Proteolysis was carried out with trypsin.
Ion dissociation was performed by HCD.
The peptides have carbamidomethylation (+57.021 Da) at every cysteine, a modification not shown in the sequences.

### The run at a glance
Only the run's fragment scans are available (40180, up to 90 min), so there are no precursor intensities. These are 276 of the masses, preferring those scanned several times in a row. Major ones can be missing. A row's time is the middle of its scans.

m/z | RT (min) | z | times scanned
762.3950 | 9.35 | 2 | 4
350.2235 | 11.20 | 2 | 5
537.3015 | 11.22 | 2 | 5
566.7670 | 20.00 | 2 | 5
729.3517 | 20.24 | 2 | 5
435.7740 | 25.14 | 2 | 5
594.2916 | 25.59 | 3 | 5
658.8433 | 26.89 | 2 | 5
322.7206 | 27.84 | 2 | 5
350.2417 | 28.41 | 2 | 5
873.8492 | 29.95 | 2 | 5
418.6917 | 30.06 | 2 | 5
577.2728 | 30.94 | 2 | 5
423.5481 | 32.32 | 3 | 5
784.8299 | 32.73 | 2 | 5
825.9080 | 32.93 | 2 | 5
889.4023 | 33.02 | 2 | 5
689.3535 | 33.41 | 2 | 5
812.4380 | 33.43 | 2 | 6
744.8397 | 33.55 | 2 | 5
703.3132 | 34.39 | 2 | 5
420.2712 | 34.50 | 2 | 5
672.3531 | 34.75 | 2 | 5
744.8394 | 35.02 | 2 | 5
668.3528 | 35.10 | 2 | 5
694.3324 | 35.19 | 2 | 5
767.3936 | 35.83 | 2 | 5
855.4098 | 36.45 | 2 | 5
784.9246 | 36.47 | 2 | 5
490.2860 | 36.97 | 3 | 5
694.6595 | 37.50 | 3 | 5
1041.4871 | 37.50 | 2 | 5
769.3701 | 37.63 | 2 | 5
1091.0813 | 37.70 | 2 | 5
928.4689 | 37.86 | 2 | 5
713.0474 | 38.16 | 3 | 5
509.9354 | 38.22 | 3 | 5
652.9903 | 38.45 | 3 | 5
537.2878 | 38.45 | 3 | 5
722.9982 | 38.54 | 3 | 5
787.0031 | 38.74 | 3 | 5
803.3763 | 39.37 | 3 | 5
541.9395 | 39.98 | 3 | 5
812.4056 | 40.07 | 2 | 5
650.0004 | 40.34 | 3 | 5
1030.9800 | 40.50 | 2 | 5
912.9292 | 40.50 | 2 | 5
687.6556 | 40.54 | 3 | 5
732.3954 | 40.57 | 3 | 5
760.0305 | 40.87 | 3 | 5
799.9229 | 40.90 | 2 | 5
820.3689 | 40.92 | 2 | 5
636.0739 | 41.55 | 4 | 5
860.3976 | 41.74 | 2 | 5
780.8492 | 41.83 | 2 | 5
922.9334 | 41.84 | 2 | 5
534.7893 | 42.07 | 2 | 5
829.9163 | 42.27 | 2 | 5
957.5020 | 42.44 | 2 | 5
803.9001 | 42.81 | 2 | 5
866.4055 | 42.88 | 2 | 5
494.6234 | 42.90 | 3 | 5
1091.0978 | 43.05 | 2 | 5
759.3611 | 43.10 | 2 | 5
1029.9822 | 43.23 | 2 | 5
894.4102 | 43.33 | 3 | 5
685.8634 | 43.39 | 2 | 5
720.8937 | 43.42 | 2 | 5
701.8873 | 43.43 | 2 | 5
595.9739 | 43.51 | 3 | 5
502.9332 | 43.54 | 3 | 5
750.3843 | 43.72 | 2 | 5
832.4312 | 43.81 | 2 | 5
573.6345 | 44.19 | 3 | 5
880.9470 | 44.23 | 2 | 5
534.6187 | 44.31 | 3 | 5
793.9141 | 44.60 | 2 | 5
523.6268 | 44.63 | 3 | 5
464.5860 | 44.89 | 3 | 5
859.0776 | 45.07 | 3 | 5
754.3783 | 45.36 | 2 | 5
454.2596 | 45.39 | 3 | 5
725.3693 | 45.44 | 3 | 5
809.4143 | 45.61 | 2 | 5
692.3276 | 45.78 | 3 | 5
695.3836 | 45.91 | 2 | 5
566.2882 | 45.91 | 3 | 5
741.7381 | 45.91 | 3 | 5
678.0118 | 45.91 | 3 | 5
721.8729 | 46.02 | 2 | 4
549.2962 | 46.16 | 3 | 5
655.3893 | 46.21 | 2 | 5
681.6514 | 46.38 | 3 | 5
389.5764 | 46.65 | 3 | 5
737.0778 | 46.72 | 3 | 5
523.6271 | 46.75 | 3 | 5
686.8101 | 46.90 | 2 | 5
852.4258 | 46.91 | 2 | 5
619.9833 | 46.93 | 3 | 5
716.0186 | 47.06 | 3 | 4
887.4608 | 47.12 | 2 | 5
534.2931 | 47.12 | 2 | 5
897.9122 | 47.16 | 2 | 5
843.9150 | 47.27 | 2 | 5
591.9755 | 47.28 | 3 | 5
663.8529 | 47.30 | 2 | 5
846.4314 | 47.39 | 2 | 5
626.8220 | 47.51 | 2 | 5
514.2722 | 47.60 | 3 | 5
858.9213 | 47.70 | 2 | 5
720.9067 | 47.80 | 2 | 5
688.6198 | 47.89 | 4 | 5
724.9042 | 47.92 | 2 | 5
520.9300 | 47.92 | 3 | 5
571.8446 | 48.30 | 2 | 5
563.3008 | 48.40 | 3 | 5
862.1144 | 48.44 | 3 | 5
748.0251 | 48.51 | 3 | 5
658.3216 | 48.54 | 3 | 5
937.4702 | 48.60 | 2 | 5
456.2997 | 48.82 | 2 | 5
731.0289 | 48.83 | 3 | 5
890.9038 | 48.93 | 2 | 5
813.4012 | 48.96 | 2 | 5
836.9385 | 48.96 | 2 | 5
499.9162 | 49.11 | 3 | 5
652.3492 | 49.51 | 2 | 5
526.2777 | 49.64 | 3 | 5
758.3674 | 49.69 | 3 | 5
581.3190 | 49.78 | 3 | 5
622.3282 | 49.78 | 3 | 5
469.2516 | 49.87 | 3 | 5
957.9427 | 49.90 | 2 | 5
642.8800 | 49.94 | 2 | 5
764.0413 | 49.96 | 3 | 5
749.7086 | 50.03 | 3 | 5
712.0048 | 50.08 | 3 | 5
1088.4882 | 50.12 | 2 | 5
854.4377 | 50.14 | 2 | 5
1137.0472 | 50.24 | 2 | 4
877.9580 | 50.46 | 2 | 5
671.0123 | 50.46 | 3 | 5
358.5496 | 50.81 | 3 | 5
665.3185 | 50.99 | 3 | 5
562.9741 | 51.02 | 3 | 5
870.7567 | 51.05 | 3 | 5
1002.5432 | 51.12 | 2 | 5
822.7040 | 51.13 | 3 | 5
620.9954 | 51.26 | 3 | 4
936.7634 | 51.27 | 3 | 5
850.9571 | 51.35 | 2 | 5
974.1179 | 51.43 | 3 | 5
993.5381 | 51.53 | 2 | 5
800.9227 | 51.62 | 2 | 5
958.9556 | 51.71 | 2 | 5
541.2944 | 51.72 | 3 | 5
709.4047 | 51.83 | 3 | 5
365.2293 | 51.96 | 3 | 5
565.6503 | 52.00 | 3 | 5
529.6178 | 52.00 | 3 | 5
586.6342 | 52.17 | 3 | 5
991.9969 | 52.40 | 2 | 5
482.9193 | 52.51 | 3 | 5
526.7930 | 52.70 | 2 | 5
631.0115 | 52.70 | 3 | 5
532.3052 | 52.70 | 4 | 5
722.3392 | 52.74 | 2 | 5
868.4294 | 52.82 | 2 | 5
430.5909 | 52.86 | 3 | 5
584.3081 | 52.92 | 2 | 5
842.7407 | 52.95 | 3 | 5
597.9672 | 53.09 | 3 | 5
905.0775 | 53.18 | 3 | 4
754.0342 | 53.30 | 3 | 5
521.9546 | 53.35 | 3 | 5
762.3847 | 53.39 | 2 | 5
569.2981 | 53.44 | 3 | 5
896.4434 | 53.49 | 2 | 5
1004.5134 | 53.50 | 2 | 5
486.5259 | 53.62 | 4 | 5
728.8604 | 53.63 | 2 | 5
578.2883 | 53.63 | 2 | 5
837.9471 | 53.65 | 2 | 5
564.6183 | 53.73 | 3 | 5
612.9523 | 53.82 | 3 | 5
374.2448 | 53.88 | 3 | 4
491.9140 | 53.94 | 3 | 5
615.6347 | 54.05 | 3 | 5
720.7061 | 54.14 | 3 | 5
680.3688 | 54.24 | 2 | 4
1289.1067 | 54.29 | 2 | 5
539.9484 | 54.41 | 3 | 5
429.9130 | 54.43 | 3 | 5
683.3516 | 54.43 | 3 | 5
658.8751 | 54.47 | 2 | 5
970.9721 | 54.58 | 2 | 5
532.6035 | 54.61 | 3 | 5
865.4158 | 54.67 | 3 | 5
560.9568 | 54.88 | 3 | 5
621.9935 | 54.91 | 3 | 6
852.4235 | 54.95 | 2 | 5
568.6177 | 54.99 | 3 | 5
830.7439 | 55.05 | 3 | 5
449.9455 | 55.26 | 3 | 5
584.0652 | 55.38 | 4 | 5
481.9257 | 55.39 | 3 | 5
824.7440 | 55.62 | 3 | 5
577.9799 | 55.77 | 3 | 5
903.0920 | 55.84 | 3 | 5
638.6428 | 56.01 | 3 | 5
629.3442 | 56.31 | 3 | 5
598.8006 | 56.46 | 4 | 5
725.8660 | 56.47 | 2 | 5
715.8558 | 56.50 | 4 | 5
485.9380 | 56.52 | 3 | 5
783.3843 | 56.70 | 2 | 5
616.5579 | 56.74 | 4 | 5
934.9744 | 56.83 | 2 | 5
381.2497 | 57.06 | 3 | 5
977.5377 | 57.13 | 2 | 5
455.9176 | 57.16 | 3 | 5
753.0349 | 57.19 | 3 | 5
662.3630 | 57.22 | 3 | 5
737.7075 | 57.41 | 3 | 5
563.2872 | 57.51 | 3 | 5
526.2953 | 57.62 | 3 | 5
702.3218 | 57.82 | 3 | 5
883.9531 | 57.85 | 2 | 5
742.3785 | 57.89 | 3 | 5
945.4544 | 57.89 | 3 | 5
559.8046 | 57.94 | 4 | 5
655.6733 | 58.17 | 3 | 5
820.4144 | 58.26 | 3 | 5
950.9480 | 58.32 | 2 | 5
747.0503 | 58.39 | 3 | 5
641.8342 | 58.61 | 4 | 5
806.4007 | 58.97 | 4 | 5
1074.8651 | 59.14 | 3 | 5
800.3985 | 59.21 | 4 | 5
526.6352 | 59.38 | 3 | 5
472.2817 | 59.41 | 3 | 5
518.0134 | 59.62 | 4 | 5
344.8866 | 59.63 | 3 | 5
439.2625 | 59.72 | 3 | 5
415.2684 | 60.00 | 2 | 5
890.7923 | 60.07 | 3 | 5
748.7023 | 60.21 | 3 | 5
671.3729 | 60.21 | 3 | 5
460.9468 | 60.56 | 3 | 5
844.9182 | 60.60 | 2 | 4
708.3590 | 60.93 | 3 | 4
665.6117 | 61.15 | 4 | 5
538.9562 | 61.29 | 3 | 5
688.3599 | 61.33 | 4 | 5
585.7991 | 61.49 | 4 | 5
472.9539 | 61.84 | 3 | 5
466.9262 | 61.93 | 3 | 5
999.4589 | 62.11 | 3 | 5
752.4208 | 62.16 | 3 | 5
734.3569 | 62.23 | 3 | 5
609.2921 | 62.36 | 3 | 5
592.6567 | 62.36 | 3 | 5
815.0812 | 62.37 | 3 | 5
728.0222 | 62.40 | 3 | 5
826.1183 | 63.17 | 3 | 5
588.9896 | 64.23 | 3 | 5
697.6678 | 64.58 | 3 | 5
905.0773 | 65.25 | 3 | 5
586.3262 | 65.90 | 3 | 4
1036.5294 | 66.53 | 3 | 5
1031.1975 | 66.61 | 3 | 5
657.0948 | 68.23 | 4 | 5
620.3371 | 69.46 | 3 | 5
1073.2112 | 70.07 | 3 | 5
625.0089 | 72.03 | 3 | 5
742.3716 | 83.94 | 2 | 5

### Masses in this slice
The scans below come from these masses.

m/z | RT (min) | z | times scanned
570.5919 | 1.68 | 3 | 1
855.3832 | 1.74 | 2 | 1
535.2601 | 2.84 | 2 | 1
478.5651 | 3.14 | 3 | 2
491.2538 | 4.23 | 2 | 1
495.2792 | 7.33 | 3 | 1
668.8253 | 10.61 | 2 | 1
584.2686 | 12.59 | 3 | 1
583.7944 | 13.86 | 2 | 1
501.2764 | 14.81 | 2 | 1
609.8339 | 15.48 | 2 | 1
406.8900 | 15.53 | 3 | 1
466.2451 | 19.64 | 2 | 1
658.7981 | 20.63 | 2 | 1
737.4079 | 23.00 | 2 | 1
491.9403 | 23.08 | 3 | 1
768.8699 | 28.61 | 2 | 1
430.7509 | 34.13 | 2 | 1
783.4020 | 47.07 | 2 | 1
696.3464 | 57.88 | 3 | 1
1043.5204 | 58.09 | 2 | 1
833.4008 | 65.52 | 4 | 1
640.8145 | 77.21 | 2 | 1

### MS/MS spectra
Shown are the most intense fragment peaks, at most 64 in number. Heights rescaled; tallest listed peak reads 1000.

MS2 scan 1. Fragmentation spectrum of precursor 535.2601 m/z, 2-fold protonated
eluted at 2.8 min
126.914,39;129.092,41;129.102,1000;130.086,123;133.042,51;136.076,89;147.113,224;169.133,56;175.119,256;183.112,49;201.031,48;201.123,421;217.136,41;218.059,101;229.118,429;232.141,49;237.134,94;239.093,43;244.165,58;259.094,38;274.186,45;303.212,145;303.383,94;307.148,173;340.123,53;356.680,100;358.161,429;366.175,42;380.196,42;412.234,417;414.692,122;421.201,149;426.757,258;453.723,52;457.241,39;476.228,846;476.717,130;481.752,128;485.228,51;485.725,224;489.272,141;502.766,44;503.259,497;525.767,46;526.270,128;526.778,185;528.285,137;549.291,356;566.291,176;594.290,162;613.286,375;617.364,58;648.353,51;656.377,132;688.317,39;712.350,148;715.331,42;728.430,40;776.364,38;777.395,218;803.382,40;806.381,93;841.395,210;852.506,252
Labelled peaks: 476.228: y4 | 503.259: parent-CH4SO++ | 358.161: b3 | 229.118: b2 | 201.123: a2 | 613.286: y5 | 549.291: y5-CH4SO | 175.119: y1 | 485.725: y8++ | 777.395: y7-CH4SO | 841.395: y7 | 566.291: a5 | 307.148: y5++ | 594.290: b5 | 421.201: y7++ | 712.350: y6 | 476.717: y8-H2O++ | 356.680: y6++ | 453.723: y8-CH4SO++ | 648.353: y6-CH4SO | 232.141: y2 | 366.175: int. EVH
Best candidate: VEEVHPM[Oxidation]GR
Match confidence: 0.99
Runners-up: none in contention

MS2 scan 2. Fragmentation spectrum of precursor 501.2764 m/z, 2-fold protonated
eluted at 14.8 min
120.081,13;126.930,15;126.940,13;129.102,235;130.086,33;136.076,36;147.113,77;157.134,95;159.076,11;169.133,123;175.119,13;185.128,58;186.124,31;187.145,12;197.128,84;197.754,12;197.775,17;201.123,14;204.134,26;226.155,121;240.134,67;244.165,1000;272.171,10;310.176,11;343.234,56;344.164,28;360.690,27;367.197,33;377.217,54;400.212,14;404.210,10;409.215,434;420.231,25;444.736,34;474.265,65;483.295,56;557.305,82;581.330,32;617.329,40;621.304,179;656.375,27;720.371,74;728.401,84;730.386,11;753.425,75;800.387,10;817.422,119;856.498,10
Labelled peaks: 409.215: y7++ | 621.304: y5 | 817.422: y7 | 157.134: a2 | 557.305: y5-CH4SO | 753.425: y7-CH4SO | 720.371: y6 | 474.265: y4 | 185.128: b2 | 377.217: y7-CH4SO++ | 444.736: y8++ | 344.164: int. PVM[Oxidation] | 360.690: y6++ | 656.375: y6-CH4SO | 400.212: y7-H2O++ | 175.119: y1 | 730.386: b7 | 272.171: y2 | 800.387: y7-NH3
Best candidate: LAPVM[Oxidation]TTPR
Match confidence: 0.99
Runners-up: none in contention

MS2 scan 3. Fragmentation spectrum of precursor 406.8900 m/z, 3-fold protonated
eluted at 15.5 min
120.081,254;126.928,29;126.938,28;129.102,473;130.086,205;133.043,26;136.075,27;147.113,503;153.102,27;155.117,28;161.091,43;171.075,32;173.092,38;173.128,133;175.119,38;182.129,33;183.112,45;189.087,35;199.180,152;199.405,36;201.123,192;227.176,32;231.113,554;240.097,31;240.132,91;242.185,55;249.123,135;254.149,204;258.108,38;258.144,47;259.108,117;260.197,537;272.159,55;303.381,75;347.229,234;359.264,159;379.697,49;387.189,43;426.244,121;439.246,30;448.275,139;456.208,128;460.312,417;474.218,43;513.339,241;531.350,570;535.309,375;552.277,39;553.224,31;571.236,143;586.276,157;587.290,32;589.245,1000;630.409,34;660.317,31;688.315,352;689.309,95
Labelled peaks: 589.245: b5 | 531.350: y5 | 260.197: y2 | 147.113: y1 | 129.102: y1-H2O | 460.312: y4 | 688.315: b6 | 513.339: y5-H2O | 130.086: y1-NH3 | 254.149: int. VAT-H2O | 201.123: int. TV | 359.264: y3 | 571.236: b5-H2O | 173.128: int. TV-CO | 456.208: b4-H2O | 240.132: b2-H2O | 242.185: y2-H2O | 272.159: int. VAT | 258.144: b2 | 183.112: int. TV-H2O | 387.189: b3 | 474.218: b4 | 173.092: int. AT | 660.317: a6
Best candidate: KEESDVATVLK
Match confidence: 0.99
Runners-up: none in contention

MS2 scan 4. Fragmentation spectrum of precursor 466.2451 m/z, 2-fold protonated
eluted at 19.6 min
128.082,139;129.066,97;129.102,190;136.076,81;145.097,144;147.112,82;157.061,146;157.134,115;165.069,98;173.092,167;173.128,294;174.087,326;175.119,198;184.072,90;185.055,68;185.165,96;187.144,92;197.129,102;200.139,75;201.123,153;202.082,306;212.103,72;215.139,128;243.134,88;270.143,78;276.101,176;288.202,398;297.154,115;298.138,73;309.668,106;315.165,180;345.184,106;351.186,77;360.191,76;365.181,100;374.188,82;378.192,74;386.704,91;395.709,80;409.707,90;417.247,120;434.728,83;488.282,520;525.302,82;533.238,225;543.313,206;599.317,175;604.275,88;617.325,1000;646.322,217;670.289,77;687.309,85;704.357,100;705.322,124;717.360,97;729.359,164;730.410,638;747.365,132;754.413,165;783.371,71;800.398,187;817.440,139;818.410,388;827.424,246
Labelled peaks: 617.325: y5 | 730.410: y6 | 488.282: y4 | 288.202: y2 | 174.087: a2 | 202.082: b2 | 173.128: int. SL-CO | 175.119: y1 | 315.165: b3 | 599.317: y5-H2O | 201.123: int. SL | 817.440: y7 | 215.139: int. LE-CO | 417.247: y3 | 297.154: b3-H2O | 184.072: b2-H2O | 243.134: int. LE | 298.138: b3-NH3 | 185.055: b2-NH3
Best candidate: NSLEAELR
Match confidence: 0.99
Runners-up: none in contention

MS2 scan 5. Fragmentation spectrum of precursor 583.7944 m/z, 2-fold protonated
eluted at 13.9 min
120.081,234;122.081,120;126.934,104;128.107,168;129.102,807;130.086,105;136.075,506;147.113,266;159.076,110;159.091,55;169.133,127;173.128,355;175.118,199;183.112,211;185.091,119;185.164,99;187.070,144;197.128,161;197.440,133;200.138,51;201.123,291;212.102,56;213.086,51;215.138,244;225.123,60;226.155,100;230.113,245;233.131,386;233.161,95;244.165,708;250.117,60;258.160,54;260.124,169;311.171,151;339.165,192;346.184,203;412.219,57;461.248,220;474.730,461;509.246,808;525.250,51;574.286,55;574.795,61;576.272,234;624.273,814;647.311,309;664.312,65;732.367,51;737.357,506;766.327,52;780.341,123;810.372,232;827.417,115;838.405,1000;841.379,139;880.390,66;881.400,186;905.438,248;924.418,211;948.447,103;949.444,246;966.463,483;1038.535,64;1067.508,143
Labelled peaks: 838.405: y7 | 624.273: y5 | 509.246: y4 | 737.357: y6 | 136.075: immonium Y | 966.463: y8 | 474.730: y8-H2O++ | 173.128: a2 | 201.123: b2 | 949.444: y8-NH3 | 230.113: int. TQ | 215.138: int. TI | 183.112: b2-H2O | 346.184: y3 | 175.118: y1 | 197.128: int. TI-H2O | 311.171: b3-H2O | 1067.508: y9 | 948.447: y8-H2O | 412.219: b4-H2O | 212.102: int. TQ-H2O | 525.250: y9-H2O++
Best candidate: VTQTIDYGNR
Match confidence: 0.99
Runners-up: none in contention

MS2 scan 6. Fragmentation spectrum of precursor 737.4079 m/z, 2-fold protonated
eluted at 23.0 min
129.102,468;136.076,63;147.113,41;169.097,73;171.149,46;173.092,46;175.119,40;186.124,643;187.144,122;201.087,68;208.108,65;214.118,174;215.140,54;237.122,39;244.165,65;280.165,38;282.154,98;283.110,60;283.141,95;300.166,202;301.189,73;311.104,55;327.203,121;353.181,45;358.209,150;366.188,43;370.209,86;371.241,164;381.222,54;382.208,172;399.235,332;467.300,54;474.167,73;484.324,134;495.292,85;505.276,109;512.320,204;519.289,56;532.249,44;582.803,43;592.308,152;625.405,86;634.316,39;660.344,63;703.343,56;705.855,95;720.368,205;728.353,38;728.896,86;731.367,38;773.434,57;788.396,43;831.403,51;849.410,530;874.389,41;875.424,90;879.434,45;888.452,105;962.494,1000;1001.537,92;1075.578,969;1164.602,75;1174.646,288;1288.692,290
Labelled peaks: 962.494: y9 | 1075.578: y10 | 186.124: b2 | 849.410: y8 | 129.102: y1-H2O | 399.235: b4 | 1288.692: y12 | 1174.646: y11 | 720.368: y7 | 512.320: b5 | 300.166: b3 | 214.118: int. NV | 382.208: b4-NH3 | 371.241: a4 | 592.308: y6 | 358.209: y4 | 484.324: a5 | 327.203: int. NVI | 505.276: y5 | 282.154: b3-H2O | 283.141: b3-NH3 | 728.896: parent-NH3++ | 625.405: b6 | 495.292: b5-NH3 | 301.189: y3 | 169.097: b2-NH3 | 244.165: y2 | 703.343: y7-NH3 | 381.222: b4-H2O | 831.403: y8-H2O | 147.113: y1
Best candidate: GKNVIIEQSFGGPK
Match confidence: 0.99
Runners-up: none in contention

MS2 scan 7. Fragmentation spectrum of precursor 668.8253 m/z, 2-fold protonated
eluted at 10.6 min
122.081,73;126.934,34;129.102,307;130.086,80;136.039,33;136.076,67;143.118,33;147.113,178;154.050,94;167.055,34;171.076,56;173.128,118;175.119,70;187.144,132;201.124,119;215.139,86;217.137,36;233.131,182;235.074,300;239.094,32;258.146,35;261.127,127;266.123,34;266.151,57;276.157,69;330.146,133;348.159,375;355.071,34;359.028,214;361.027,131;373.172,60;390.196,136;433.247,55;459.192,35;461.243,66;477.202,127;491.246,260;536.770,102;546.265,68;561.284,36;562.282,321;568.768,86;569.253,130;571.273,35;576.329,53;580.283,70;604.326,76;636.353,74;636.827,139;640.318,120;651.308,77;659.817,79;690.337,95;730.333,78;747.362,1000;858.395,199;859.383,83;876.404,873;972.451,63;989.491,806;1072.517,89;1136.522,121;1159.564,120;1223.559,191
Labelled peaks: 747.362: y7 | 876.404: y8 | 989.491: y9 | 348.159: b3 | 562.282: y5 | 129.102: y1-H2O | 235.074: int. SM[Oxidation] | 491.246: y4 | 858.395: y8-H2O | 1223.559: y11 | 233.131: int. M[Oxidation]L-CO | 147.113: y1 | 636.827: parent-CH4SO++ | 390.196: y3 | 330.146: b3-H2O | 261.127: int. M[Oxidation]L | 477.202: int. SM[Oxidation]LE | 1136.522: y10 | 1159.564: y11-CH4SO | 201.124: b2 | 173.128: a2 | 536.770: y10-CH4SO++ | 690.337: y6 | 568.768: y10++ | 859.383: y8-NH3 | 130.086: y1-NH3 | 659.817: parent-H2O++ | 730.333: y7-NH3 | 276.157: y2 | 461.243: b4 | 373.172: y3-NH3 | 433.247: a4 | 258.146: y2-H2O
Best candidate: ISM[Oxidation]LEGQATNEK
Match confidence: 0.99
Runners-up: none in contention

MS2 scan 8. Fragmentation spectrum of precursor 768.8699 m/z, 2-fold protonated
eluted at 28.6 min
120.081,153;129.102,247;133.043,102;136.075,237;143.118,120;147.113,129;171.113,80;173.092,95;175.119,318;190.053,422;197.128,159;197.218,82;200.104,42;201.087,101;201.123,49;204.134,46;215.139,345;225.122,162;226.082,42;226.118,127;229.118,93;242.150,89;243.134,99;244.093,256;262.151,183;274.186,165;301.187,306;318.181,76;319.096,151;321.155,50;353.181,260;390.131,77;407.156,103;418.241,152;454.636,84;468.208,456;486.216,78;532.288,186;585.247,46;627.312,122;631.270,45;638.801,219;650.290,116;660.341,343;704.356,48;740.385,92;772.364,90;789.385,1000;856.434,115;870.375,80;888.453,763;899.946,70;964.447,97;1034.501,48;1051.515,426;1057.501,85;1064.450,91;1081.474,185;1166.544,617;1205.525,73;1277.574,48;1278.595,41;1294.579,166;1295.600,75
Labelled peaks: 789.385: y7 | 888.453: y8 | 1166.544: y10 | 468.208: b4-H2O | 1051.515: y9 | 215.139: a2 | 660.341: y6 | 175.119: y1 | 353.181: b3-H2O | 244.093: int. QD | 136.075: immonium Y | 638.801: y11-H2O++ | 532.288: y5 | 262.151: y2 | 225.122: b2-H2O | 418.241: y4 | 407.156: int. QDY | 243.134: b2 | 229.118: int. VE | 772.364: y7-NH3 | 242.150: int. LQ | 486.216: b4 | 201.123: int. VE-CO | 1034.501: y9-NH3 | 1277.574: y11-NH3 | 631.270: b5-H2O
Best candidate: ELQDYVEQNGVSR
Match confidence: 0.99
Runners-up: none in contention

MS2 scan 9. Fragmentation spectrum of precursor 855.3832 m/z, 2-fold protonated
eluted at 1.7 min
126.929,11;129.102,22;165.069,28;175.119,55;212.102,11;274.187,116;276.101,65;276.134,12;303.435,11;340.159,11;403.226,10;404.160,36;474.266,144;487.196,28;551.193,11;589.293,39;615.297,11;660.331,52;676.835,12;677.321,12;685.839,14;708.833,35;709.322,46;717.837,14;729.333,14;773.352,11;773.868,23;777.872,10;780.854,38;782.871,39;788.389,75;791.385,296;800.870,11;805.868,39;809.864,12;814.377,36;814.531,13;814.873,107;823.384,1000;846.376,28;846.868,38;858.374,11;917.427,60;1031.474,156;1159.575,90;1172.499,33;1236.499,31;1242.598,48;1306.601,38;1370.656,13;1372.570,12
Labelled peaks: 823.384: parent-CH4SO++ | 1031.474: y9 | 474.266: y4 | 274.187: y2 | 1159.575: y10 | 788.389: y7 | 276.101: b2 | 917.427: y8 | 175.119: y1 | 660.331: y6 | 1242.598: y11-CH4SO | 709.322: y12-NH3++ | 589.293: y5 | 1306.601: y11 | 846.868: parent-NH3++ | 404.160: b3 | 708.833: y12-H2O++ | 1172.499: b10-CH4SO | 1236.499: b10 | 487.196: b4-CH4SO | 846.376: parent-H2O++ | 685.839: y12-CH4SO++ | 717.837: y12++ | 729.333: b6-CH4SO | 1370.656: y12-CH4SO | 1372.570: b12-CH4SO | 773.352: y13-NH3++ | 551.193: b4 | 340.159: b3-CH4SO | 212.102: b2-CH4SO | 858.374: b7-CH4SO | 403.226: y3
Best candidate: M[Oxidation]QQM[Oxidation]KNEQADAEVR
Match confidence: 0.99
Runners-up: none in contention

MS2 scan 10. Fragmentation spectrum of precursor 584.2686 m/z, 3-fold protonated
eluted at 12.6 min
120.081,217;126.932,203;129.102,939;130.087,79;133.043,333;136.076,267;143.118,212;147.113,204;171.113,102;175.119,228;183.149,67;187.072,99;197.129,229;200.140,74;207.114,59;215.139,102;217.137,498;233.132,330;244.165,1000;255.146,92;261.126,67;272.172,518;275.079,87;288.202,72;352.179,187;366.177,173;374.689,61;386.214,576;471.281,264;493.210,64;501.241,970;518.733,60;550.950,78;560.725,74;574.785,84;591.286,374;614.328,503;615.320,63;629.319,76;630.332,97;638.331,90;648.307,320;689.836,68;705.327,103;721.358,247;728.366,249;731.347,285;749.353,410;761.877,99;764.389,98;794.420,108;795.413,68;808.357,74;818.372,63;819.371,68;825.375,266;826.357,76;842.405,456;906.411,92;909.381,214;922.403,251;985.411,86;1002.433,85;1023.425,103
Labelled peaks: 501.241: y4 | 386.214: y3 | 272.172: y2 | 614.328: y5 | 842.405: y7 | 749.353: b7 | 591.286: b5 | 133.043: immonium C(cam) | 648.307: b6 | 731.347: b7-H2O | 825.375: y7-NH3 | 728.366: y6 | 721.358: a7 | 175.119: y1 | 120.081: immonium F | 909.381: b8 | 366.177: b7-H2O++ | 1023.425: b9 | 187.072: int. AD | 255.146: y2-NH3 | 275.079: int. CN | 985.411: y8-NH3 | 1002.433: y8 | 560.725: b10-NH3++ | 493.210: y8-NH3++
Best candidate: FRTADGTCNNLDNPR
Match confidence: 0.99
Runners-up: none in contention

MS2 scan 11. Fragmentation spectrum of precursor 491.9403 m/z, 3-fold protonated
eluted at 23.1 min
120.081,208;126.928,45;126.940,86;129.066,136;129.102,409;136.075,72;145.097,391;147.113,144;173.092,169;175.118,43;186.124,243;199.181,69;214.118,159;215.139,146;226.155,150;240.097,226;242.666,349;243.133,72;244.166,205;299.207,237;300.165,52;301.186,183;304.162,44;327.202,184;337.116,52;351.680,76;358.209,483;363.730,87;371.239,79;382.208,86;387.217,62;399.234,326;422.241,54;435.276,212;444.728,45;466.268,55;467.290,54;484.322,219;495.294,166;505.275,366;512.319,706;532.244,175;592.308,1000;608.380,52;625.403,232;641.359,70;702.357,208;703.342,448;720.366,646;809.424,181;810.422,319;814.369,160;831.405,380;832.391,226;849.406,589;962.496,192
Same neutral mass as scan 6, in a different charge state and at about the same time. The peaks in common include that scan's y2, y3, y4, y5, y6, y7, y8 and y9.
Labelled peaks: 592.308: y6 | 512.319: b5 | 720.366: y7 | 849.406: y8 | 358.209: y4 | 703.342: y7-NH3 | 129.102: y1-H2O | 831.405: y8-H2O | 505.275: y5 | 399.234: b4 | 186.124: b2 | 625.403: b6 | 832.391: y8-NH3 | 484.322: a5 | 120.081: immonium F | 702.357: y7-H2O | 244.166: y2 | 962.496: y9 | 327.202: int. NVI | 301.186: y3 | 495.294: b5-NH3 | 214.118: int. NV | 226.155: y2-H2O | 215.139: int. IE-CO | 147.113: y1 | 382.208: b4-NH3 | 371.239: a4 | 351.680: y7-H2O++ | 243.133: int. IE | 300.165: b3 | 608.380: b6-NH3
Best candidate: GKNVIIEQSFGGPK
Match confidence: 0.99
Runners-up: none in contention

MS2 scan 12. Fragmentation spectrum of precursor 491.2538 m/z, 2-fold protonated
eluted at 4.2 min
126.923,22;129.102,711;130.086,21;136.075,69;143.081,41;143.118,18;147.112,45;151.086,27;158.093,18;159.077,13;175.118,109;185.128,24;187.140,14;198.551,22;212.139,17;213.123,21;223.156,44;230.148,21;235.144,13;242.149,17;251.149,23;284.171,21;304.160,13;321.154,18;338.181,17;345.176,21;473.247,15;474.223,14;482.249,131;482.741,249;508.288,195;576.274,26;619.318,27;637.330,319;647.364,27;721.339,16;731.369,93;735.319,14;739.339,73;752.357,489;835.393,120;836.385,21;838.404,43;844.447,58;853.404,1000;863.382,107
Labelled peaks: 853.404: y7 | 752.357: y6 | 637.330: y5 | 482.741: parent-NH3++ | 508.288: y4 | 482.249: parent-H2O++ | 835.393: y7-H2O | 175.118: y1 | 136.075: immonium Y | 619.318: y5-H2O | 345.176: b3 | 836.385: y7-NH3 | 230.148: b2 | 213.123: b2-NH3 | 321.154: y2-NH3 | 158.093: y1-NH3 | 338.181: y2 | 212.139: b2-H2O | 735.319: y6-NH3 | 474.223: b4
Best candidate: KTDEGLYR
Match confidence: 0.99
Runners-up: none in contention

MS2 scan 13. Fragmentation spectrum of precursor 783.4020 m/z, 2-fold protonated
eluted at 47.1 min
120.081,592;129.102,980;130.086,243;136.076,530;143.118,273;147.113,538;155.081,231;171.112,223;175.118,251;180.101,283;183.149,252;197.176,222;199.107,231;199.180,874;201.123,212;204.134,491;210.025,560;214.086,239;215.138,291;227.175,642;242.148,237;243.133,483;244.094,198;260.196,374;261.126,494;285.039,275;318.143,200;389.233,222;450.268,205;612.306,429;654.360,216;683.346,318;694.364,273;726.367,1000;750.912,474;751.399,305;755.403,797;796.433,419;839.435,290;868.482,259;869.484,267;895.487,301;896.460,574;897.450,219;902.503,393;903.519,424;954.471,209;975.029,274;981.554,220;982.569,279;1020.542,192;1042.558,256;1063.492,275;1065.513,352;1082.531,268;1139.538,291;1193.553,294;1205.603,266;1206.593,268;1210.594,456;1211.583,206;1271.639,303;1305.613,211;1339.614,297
Labelled peaks: 129.102: y1-H2O | 199.180: a2 | 227.175: b2 | 120.081: immonium F | 896.460: y9 | 147.113: y1 | 204.134: y2 | 1210.594: y12 | 1339.614: y13 | 1193.553: y12-NH3 | 1139.538: y11 | 839.435: y8 | 130.086: y1-NH3 | 654.360: y6 | 450.268: y4 | 244.094: int. EGG
Best candidate: LLEANEGGQGFFVGK
Match confidence: 0.99
Runners-up: none in contention

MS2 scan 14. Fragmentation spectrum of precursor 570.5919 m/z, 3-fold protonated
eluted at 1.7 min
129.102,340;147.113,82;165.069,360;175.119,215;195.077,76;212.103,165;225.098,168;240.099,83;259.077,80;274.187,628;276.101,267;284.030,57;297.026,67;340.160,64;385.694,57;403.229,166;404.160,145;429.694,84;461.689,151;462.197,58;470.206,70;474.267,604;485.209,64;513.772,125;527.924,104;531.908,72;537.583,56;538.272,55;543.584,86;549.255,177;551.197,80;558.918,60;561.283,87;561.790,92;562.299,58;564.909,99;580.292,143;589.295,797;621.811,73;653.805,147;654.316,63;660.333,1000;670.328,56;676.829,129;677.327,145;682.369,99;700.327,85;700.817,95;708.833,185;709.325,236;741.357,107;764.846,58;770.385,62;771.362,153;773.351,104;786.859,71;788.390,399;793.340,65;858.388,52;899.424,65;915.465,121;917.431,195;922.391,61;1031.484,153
Same neutral mass as scan 9, in a different charge state and at about the same time. Shared peaks include that scan's y2, y3, y4, y5, y6, y7, y8 and y9.
Labelled peaks: 660.333: y6 | 589.295: y5 | 274.187: y2 | 474.267: y4 | 788.390: y7 | 276.101: b2 | 709.325: y12-NH3++ | 175.119: y1 | 917.431: y8 | 708.833: y12-H2O++ | 549.255: parent-CH4SO+++ | 403.229: y3 | 212.103: b2-CH4SO | 771.362: y7-NH3 | 1031.484: y9 | 461.689: b7++ | 653.805: y11++ | 404.160: b3 | 580.292: y10++ | 773.351: y13-NH3++ | 564.909: parent-NH3+++ | 259.077: b2-NH3 | 551.197: b4 | 621.811: y11-CH4SO++ | 899.424: y8-H2O | 793.340: b6 | 340.160: b3-CH4SO | 770.385: y7-H2O | 385.694: y7-H2O++
Best candidate: M[Oxidation]QQM[Oxidation]KNEQADAEVR
Match confidence: 0.99
Runners-up: none in contention

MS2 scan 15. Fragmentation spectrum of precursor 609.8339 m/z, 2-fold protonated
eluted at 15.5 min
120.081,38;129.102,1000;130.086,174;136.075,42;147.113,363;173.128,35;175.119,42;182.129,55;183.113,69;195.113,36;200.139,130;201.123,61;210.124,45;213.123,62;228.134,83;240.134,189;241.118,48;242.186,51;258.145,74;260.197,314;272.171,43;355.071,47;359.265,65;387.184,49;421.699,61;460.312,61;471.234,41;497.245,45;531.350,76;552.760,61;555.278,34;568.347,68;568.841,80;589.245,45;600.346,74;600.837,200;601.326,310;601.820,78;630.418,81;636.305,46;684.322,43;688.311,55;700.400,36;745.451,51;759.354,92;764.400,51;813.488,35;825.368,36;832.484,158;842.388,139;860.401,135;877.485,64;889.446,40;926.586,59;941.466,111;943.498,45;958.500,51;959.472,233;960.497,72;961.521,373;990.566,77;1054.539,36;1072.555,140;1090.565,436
The same neutral mass as scan 3, in a different charge state and at about the same time. Recurring here: scan 3's b3, b5, b6, y1, y2, y3, y4 and y5.
Labelled peaks: 129.102: y1-H2O | 1090.565: y10 | 961.521: y9 | 147.113: y1 | 260.197: y2 | 601.326: parent-NH3++ | 959.472: b9 | 240.134: b2-H2O | 130.086: y1-NH3 | 832.484: y8 | 1072.555: b10 | 842.388: b8-H2O | 860.401: b8 | 941.466: b9-H2O | 759.354: b7 | 630.418: y6 | 531.350: y5 | 258.145: b2 | 183.113: int. TV-H2O | 359.265: y3 | 201.123: int. TV | 421.699: b8-H2O++ | 460.312: y4 | 688.311: b6 | 242.186: y2-H2O | 745.451: y7 | 387.184: b3 | 241.118: b2-NH3 | 589.245: b5 | 471.234: b9-H2O++ | 1054.539: b10-H2O | 173.128: int. TV-CO
Best candidate: KEESDVATVLK
Match confidence: 0.99
Runners-up: none in contention

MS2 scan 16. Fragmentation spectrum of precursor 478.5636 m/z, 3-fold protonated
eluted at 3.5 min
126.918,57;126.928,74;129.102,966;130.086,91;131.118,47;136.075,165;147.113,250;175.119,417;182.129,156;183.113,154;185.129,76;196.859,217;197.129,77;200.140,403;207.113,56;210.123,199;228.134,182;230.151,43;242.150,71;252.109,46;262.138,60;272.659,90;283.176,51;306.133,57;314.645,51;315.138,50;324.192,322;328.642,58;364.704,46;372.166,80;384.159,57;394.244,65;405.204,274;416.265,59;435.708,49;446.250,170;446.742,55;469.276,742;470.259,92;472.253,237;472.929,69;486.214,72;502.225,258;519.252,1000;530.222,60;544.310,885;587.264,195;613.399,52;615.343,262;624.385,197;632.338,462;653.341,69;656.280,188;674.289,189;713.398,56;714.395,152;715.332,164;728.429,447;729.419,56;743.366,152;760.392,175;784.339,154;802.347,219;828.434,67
Labelled peaks: 519.252: y4 | 632.338: y5 | 175.119: y1 | 405.204: y3 | 502.225: y4-NH3 | 802.347: b7 | 587.264: b5 | 674.289: b6 | 656.280: b6-H2O | 760.392: y6 | 136.075: immonium Y | 784.339: b7-H2O | 743.366: y6-NH3 | 372.166: b3 | 486.214: b4 | 328.642: b6-H2O++ | 207.113: a2
Best candidate: AYHNTSQINTER
Match confidence: 0.99
Runners-up: none in contention

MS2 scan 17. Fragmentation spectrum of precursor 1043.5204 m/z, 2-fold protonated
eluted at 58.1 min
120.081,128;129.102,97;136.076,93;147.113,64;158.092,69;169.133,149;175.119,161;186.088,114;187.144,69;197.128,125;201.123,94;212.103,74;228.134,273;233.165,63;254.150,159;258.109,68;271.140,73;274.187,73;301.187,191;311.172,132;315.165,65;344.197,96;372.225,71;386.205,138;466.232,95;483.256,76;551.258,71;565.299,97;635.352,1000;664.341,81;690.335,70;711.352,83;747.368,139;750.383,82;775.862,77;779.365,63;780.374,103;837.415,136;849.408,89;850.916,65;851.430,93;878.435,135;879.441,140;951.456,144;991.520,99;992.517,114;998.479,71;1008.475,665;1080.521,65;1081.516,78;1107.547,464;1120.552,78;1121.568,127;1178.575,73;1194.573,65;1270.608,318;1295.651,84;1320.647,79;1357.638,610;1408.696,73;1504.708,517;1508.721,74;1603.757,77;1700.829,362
Labelled peaks: 635.352: y5 | 1008.475: y9 | 1357.638: y12 | 1504.708: y13 | 1107.547: y10 | 1700.829: y15 | 1270.608: y11 | 228.134: int. IN | 175.119: y1 | 254.150: b3-H2O | 169.133: int. PV-CO | 951.456: y8 | 386.205: b4 | 837.415: y7 | 311.172: int. NPV | 120.081: immonium F | 197.128: int. PV | 565.299: b6-NH3 | 344.197: int. PVF | 466.232: b5-NH3 | 201.123: int. SI | 136.076: immonium Y | 750.383: y6 | 483.256: b5 | 212.103: int. NP | 271.140: int. VGN | 274.187: y2 | 158.092: y1-NH3 | 315.165: int. SIN | 850.916: y15++
Best candidate: ASINPVFSYVGNSDPTYVR
Match confidence: 0.99
Runners-up: none in contention

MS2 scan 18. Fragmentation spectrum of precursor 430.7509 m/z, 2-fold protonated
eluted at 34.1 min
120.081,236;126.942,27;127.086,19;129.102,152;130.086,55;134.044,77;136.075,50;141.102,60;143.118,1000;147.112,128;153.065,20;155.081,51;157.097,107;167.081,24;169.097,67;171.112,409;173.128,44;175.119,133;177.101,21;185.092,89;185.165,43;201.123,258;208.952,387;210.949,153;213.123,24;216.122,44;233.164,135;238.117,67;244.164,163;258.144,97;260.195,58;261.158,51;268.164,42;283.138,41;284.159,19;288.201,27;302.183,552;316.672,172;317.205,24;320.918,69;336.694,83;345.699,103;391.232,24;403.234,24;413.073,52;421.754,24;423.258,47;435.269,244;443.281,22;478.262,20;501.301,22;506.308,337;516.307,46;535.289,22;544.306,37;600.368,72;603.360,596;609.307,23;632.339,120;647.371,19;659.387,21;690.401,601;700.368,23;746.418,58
Labelled peaks: 143.118: a2 | 603.360: y5 | 302.183: y5++ | 171.112: b2 | 506.308: y4 | 201.123: int. LS | 435.269: y3 | 120.081: immonium F | 233.164: int. FL-CO | 175.119: y1 | 157.097: int. SP-CO | 345.699: y6++ | 258.144: b3 | 185.092: int. SP | 336.694: y6-H2O++ | 169.097: int. PA | 141.102: int. PA-CO | 261.158: int. FL | 173.128: int. LS-CO | 288.201: y2 | 167.081: int. SP-H2O
Best candidate: GLSPAFLR
Match confidence: 0.85
Runners-up: none in contention

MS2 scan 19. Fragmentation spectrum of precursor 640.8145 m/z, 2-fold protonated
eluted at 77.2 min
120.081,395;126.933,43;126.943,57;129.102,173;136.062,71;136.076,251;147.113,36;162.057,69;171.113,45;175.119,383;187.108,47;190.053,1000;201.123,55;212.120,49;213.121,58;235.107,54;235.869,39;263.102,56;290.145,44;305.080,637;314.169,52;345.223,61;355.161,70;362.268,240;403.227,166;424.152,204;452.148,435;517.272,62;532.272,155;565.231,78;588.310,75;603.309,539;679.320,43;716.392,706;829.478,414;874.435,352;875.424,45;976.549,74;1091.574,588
Labelled peaks: 190.053: b1 | 716.392: y6 | 305.080: b2 | 1091.574: y9 | 603.309: y5 | 452.148: b3 | 829.478: y7 | 120.081: immonium F | 175.119: y1 | 424.152: a3 | 403.227: y3 | 532.272: y4 | 565.231: b4 | 976.549: y8 | 162.057: a1 | 263.102: int. DF | 235.107: int. DF-CO | 314.169: int. LAE | 290.145: y2
Best candidate: [Acetyl]-M[Oxidation]DFLLAEIDR
Match confidence: 0.99
Runners-up: none in contention

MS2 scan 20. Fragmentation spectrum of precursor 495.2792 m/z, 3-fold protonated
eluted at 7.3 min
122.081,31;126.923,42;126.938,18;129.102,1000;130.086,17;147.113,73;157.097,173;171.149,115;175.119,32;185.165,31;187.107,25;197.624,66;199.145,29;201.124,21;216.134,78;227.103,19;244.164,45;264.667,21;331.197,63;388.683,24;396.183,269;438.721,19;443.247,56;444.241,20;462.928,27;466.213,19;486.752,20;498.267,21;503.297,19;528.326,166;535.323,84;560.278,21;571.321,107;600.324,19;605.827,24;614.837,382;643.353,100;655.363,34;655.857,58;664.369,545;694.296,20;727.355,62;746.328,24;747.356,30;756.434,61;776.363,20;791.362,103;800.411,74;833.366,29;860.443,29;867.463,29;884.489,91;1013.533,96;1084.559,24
Labelled peaks: 129.102: a2 | 664.369: y11++ | 614.837: y10++ | 157.097: b2 | 528.326: y4 | 171.149: int. VV-CO | 571.321: y9++ | 643.353: y5 | 1013.533: y8 | 884.489: y7 | 216.134: int. SK | 147.113: y1 | 756.434: y6 | 655.857: y11-NH3++ | 443.247: y11+++ | 244.164: y2 | 655.363: y11-H2O++ | 867.463: y7-NH3 | 199.145: int. VV | 187.107: int. VS | 1084.559: b10 | 605.827: y10-H2O++ | 264.667: y4++ | 498.267: y8-H2O++ | 600.324: b6 | 130.086: y1-NH3
Best candidate: GVVSKEQLDQRPK
Match confidence: 0.99
Runners-up: none in contention

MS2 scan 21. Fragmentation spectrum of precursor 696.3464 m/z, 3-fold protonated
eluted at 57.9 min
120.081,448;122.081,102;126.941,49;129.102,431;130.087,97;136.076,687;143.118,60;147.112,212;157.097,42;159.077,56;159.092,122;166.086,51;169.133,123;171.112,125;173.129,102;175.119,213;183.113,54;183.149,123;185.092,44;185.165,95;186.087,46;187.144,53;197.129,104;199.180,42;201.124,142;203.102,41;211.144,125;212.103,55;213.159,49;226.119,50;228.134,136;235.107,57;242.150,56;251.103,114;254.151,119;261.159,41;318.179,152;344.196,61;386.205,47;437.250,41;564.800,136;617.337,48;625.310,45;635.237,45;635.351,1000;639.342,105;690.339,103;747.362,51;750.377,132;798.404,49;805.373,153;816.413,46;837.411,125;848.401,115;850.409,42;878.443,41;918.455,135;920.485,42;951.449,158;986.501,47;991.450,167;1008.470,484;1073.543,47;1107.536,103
Labelled peaks: 635.351: y5 | 136.076: immonium Y | 1008.470: y9 | 120.081: immonium F | 129.102: int. VG-CO | 175.119: y1 | 991.450: y9-NH3 | 951.449: y8 | 318.179: y5++ | 201.124: int. SI | 228.134: int. IN | 750.377: y6 | 837.411: y7 | 169.133: int. PV-CO | 254.151: b3-H2O | 251.103: int. SY | 197.129: int. PV | 1107.536: y10 | 690.339: parent-NH3+++ | 173.129: int. SI-CO | 344.196: int. PVF | 235.107: int. FS | 159.077: b2 | 212.103: int. NP | 183.113: int. SI-H2O | 798.404: b8-H2O | 617.337: y5-H2O | 386.205: b4 | 816.413: b8 | 157.097: int. VG | 437.250: y3
Best candidate: ASINPVFSYVGNSDPTYVR selected as M+1
Match confidence: 0.99
Runners-up: none in contention

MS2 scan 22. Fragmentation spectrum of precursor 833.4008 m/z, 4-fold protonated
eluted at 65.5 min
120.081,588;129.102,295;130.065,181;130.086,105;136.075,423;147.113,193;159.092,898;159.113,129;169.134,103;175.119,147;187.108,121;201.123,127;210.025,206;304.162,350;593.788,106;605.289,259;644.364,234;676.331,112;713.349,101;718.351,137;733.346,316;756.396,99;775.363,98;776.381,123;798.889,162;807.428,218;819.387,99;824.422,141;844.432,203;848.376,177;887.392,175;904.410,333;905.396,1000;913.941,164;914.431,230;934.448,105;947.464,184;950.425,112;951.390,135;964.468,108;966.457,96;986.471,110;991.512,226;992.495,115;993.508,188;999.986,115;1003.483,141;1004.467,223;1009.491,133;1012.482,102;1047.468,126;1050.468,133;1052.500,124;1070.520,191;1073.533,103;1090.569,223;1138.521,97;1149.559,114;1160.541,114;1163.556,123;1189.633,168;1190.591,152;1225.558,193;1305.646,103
Labelled peaks: 159.092: immonium W | 120.081: immonium F | 304.162: y2 | 904.410: y9 | 733.346: y7 | 605.289: y5 | 991.512: b9 | 1090.569: b10 | 844.432: b8 | 1070.520: b19++ | 887.392: y9-NH3 | 1189.633: b11 | 175.119: y1 | 1003.483: y10 | 718.351: y13++ | 159.113: a2 | 1163.556: b20++ | 187.108: b2 | 1160.541: y21-H2O++ | 676.331: y6 | 1012.482: b18-NH3++
Best candidate: SVLDSKDVFVVDN[Deamidated]GKECFVWVGNGASVDER selected as M+2
Match confidence: 0.70
Runners-up: SVLDSKDVFVVDNGKECFVWVGN[Deamidated]GASVDER selected as M+2 (prob. 0.20)

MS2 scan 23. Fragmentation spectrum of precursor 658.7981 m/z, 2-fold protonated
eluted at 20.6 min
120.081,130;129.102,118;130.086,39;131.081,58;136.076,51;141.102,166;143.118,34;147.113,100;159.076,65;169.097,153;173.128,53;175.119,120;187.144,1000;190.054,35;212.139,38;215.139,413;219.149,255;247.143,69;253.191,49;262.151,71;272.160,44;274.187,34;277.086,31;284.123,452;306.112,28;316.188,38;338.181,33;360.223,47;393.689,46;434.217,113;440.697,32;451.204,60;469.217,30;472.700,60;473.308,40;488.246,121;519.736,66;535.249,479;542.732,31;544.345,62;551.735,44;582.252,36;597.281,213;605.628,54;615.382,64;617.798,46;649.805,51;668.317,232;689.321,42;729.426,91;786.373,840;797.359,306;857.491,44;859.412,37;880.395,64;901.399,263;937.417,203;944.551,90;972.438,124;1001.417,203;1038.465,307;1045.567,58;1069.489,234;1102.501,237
Labelled peaks: 187.144: a2 | 215.139: b2 | 1038.465: y9-CH4SO | 797.359: y6 | 668.317: y5 | 597.281: y4 | 937.417: y8-CH4SO | 1001.417: y8 | 175.119: y1 | 434.217: y3 | 519.736: y9-CH4SO++ | 880.395: y7-CH4SO | 472.700: y7++ | 136.076: immonium Y | 551.735: y9++ | 316.188: b3 | 274.187: y2 | 542.732: y9-H2O++ | 306.112: int. TGM[Oxidation]
Best candidate: TLTGM[Oxidation]EAYCVR
Match confidence: 0.90
Runners-up: none in contention
Likely co-fragmented peptide: TLGTSQNAALNVK, charge 2, m/z 658.86; its peaks: 147.113: y1 | 272.160: b3 | 360.223: y3 | 473.308: y4 | 544.345: y5 | 615.382: y6 | 729.426: y7 | 1045.567: y10

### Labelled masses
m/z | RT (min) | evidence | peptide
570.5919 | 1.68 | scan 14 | M[Oxidation]QQM[Oxidation]KNEQADAEVR
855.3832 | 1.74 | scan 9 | M[Oxidation]QQM[Oxidation]KNEQADAEVR
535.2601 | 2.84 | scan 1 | VEEVHPM[Oxidation]GR
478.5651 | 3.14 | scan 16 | AYHNTSQINTER
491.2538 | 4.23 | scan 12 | KTDEGLYR
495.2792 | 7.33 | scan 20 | GVVSKEQLDQRPK
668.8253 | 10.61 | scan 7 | ISM[Oxidation]LEGQATNEK
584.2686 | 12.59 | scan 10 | FRTADGTCNNLDNPR
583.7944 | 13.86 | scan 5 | VTQTIDYGNR
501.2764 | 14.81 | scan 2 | LAPVM[Oxidation]TTPR
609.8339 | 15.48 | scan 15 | KEESDVATVLK
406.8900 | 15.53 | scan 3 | KEESDVATVLK
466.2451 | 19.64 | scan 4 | NSLEAELR
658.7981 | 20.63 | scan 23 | TLTGM[Oxidation]EAYCVR
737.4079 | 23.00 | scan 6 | GKNVIIEQSFGGPK
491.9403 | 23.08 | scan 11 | GKNVIIEQSFGGPK
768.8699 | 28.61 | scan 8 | ELQDYVEQNGVSR
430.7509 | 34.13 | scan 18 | GLSPAFLR
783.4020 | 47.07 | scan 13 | LLEANEGGQGFFVGK
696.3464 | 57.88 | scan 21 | ASINPVFSYVGNSDPTYVR selected as M+1
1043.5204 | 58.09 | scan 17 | ASINPVFSYVGNSDPTYVR
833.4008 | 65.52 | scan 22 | SVLDSKDVFVVDN[Deamidated]GKECFVWVGNGASVDER selected as M+2 (uncertain)
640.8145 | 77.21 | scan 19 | [Acetyl]-M[Oxidation]DFLLAEIDR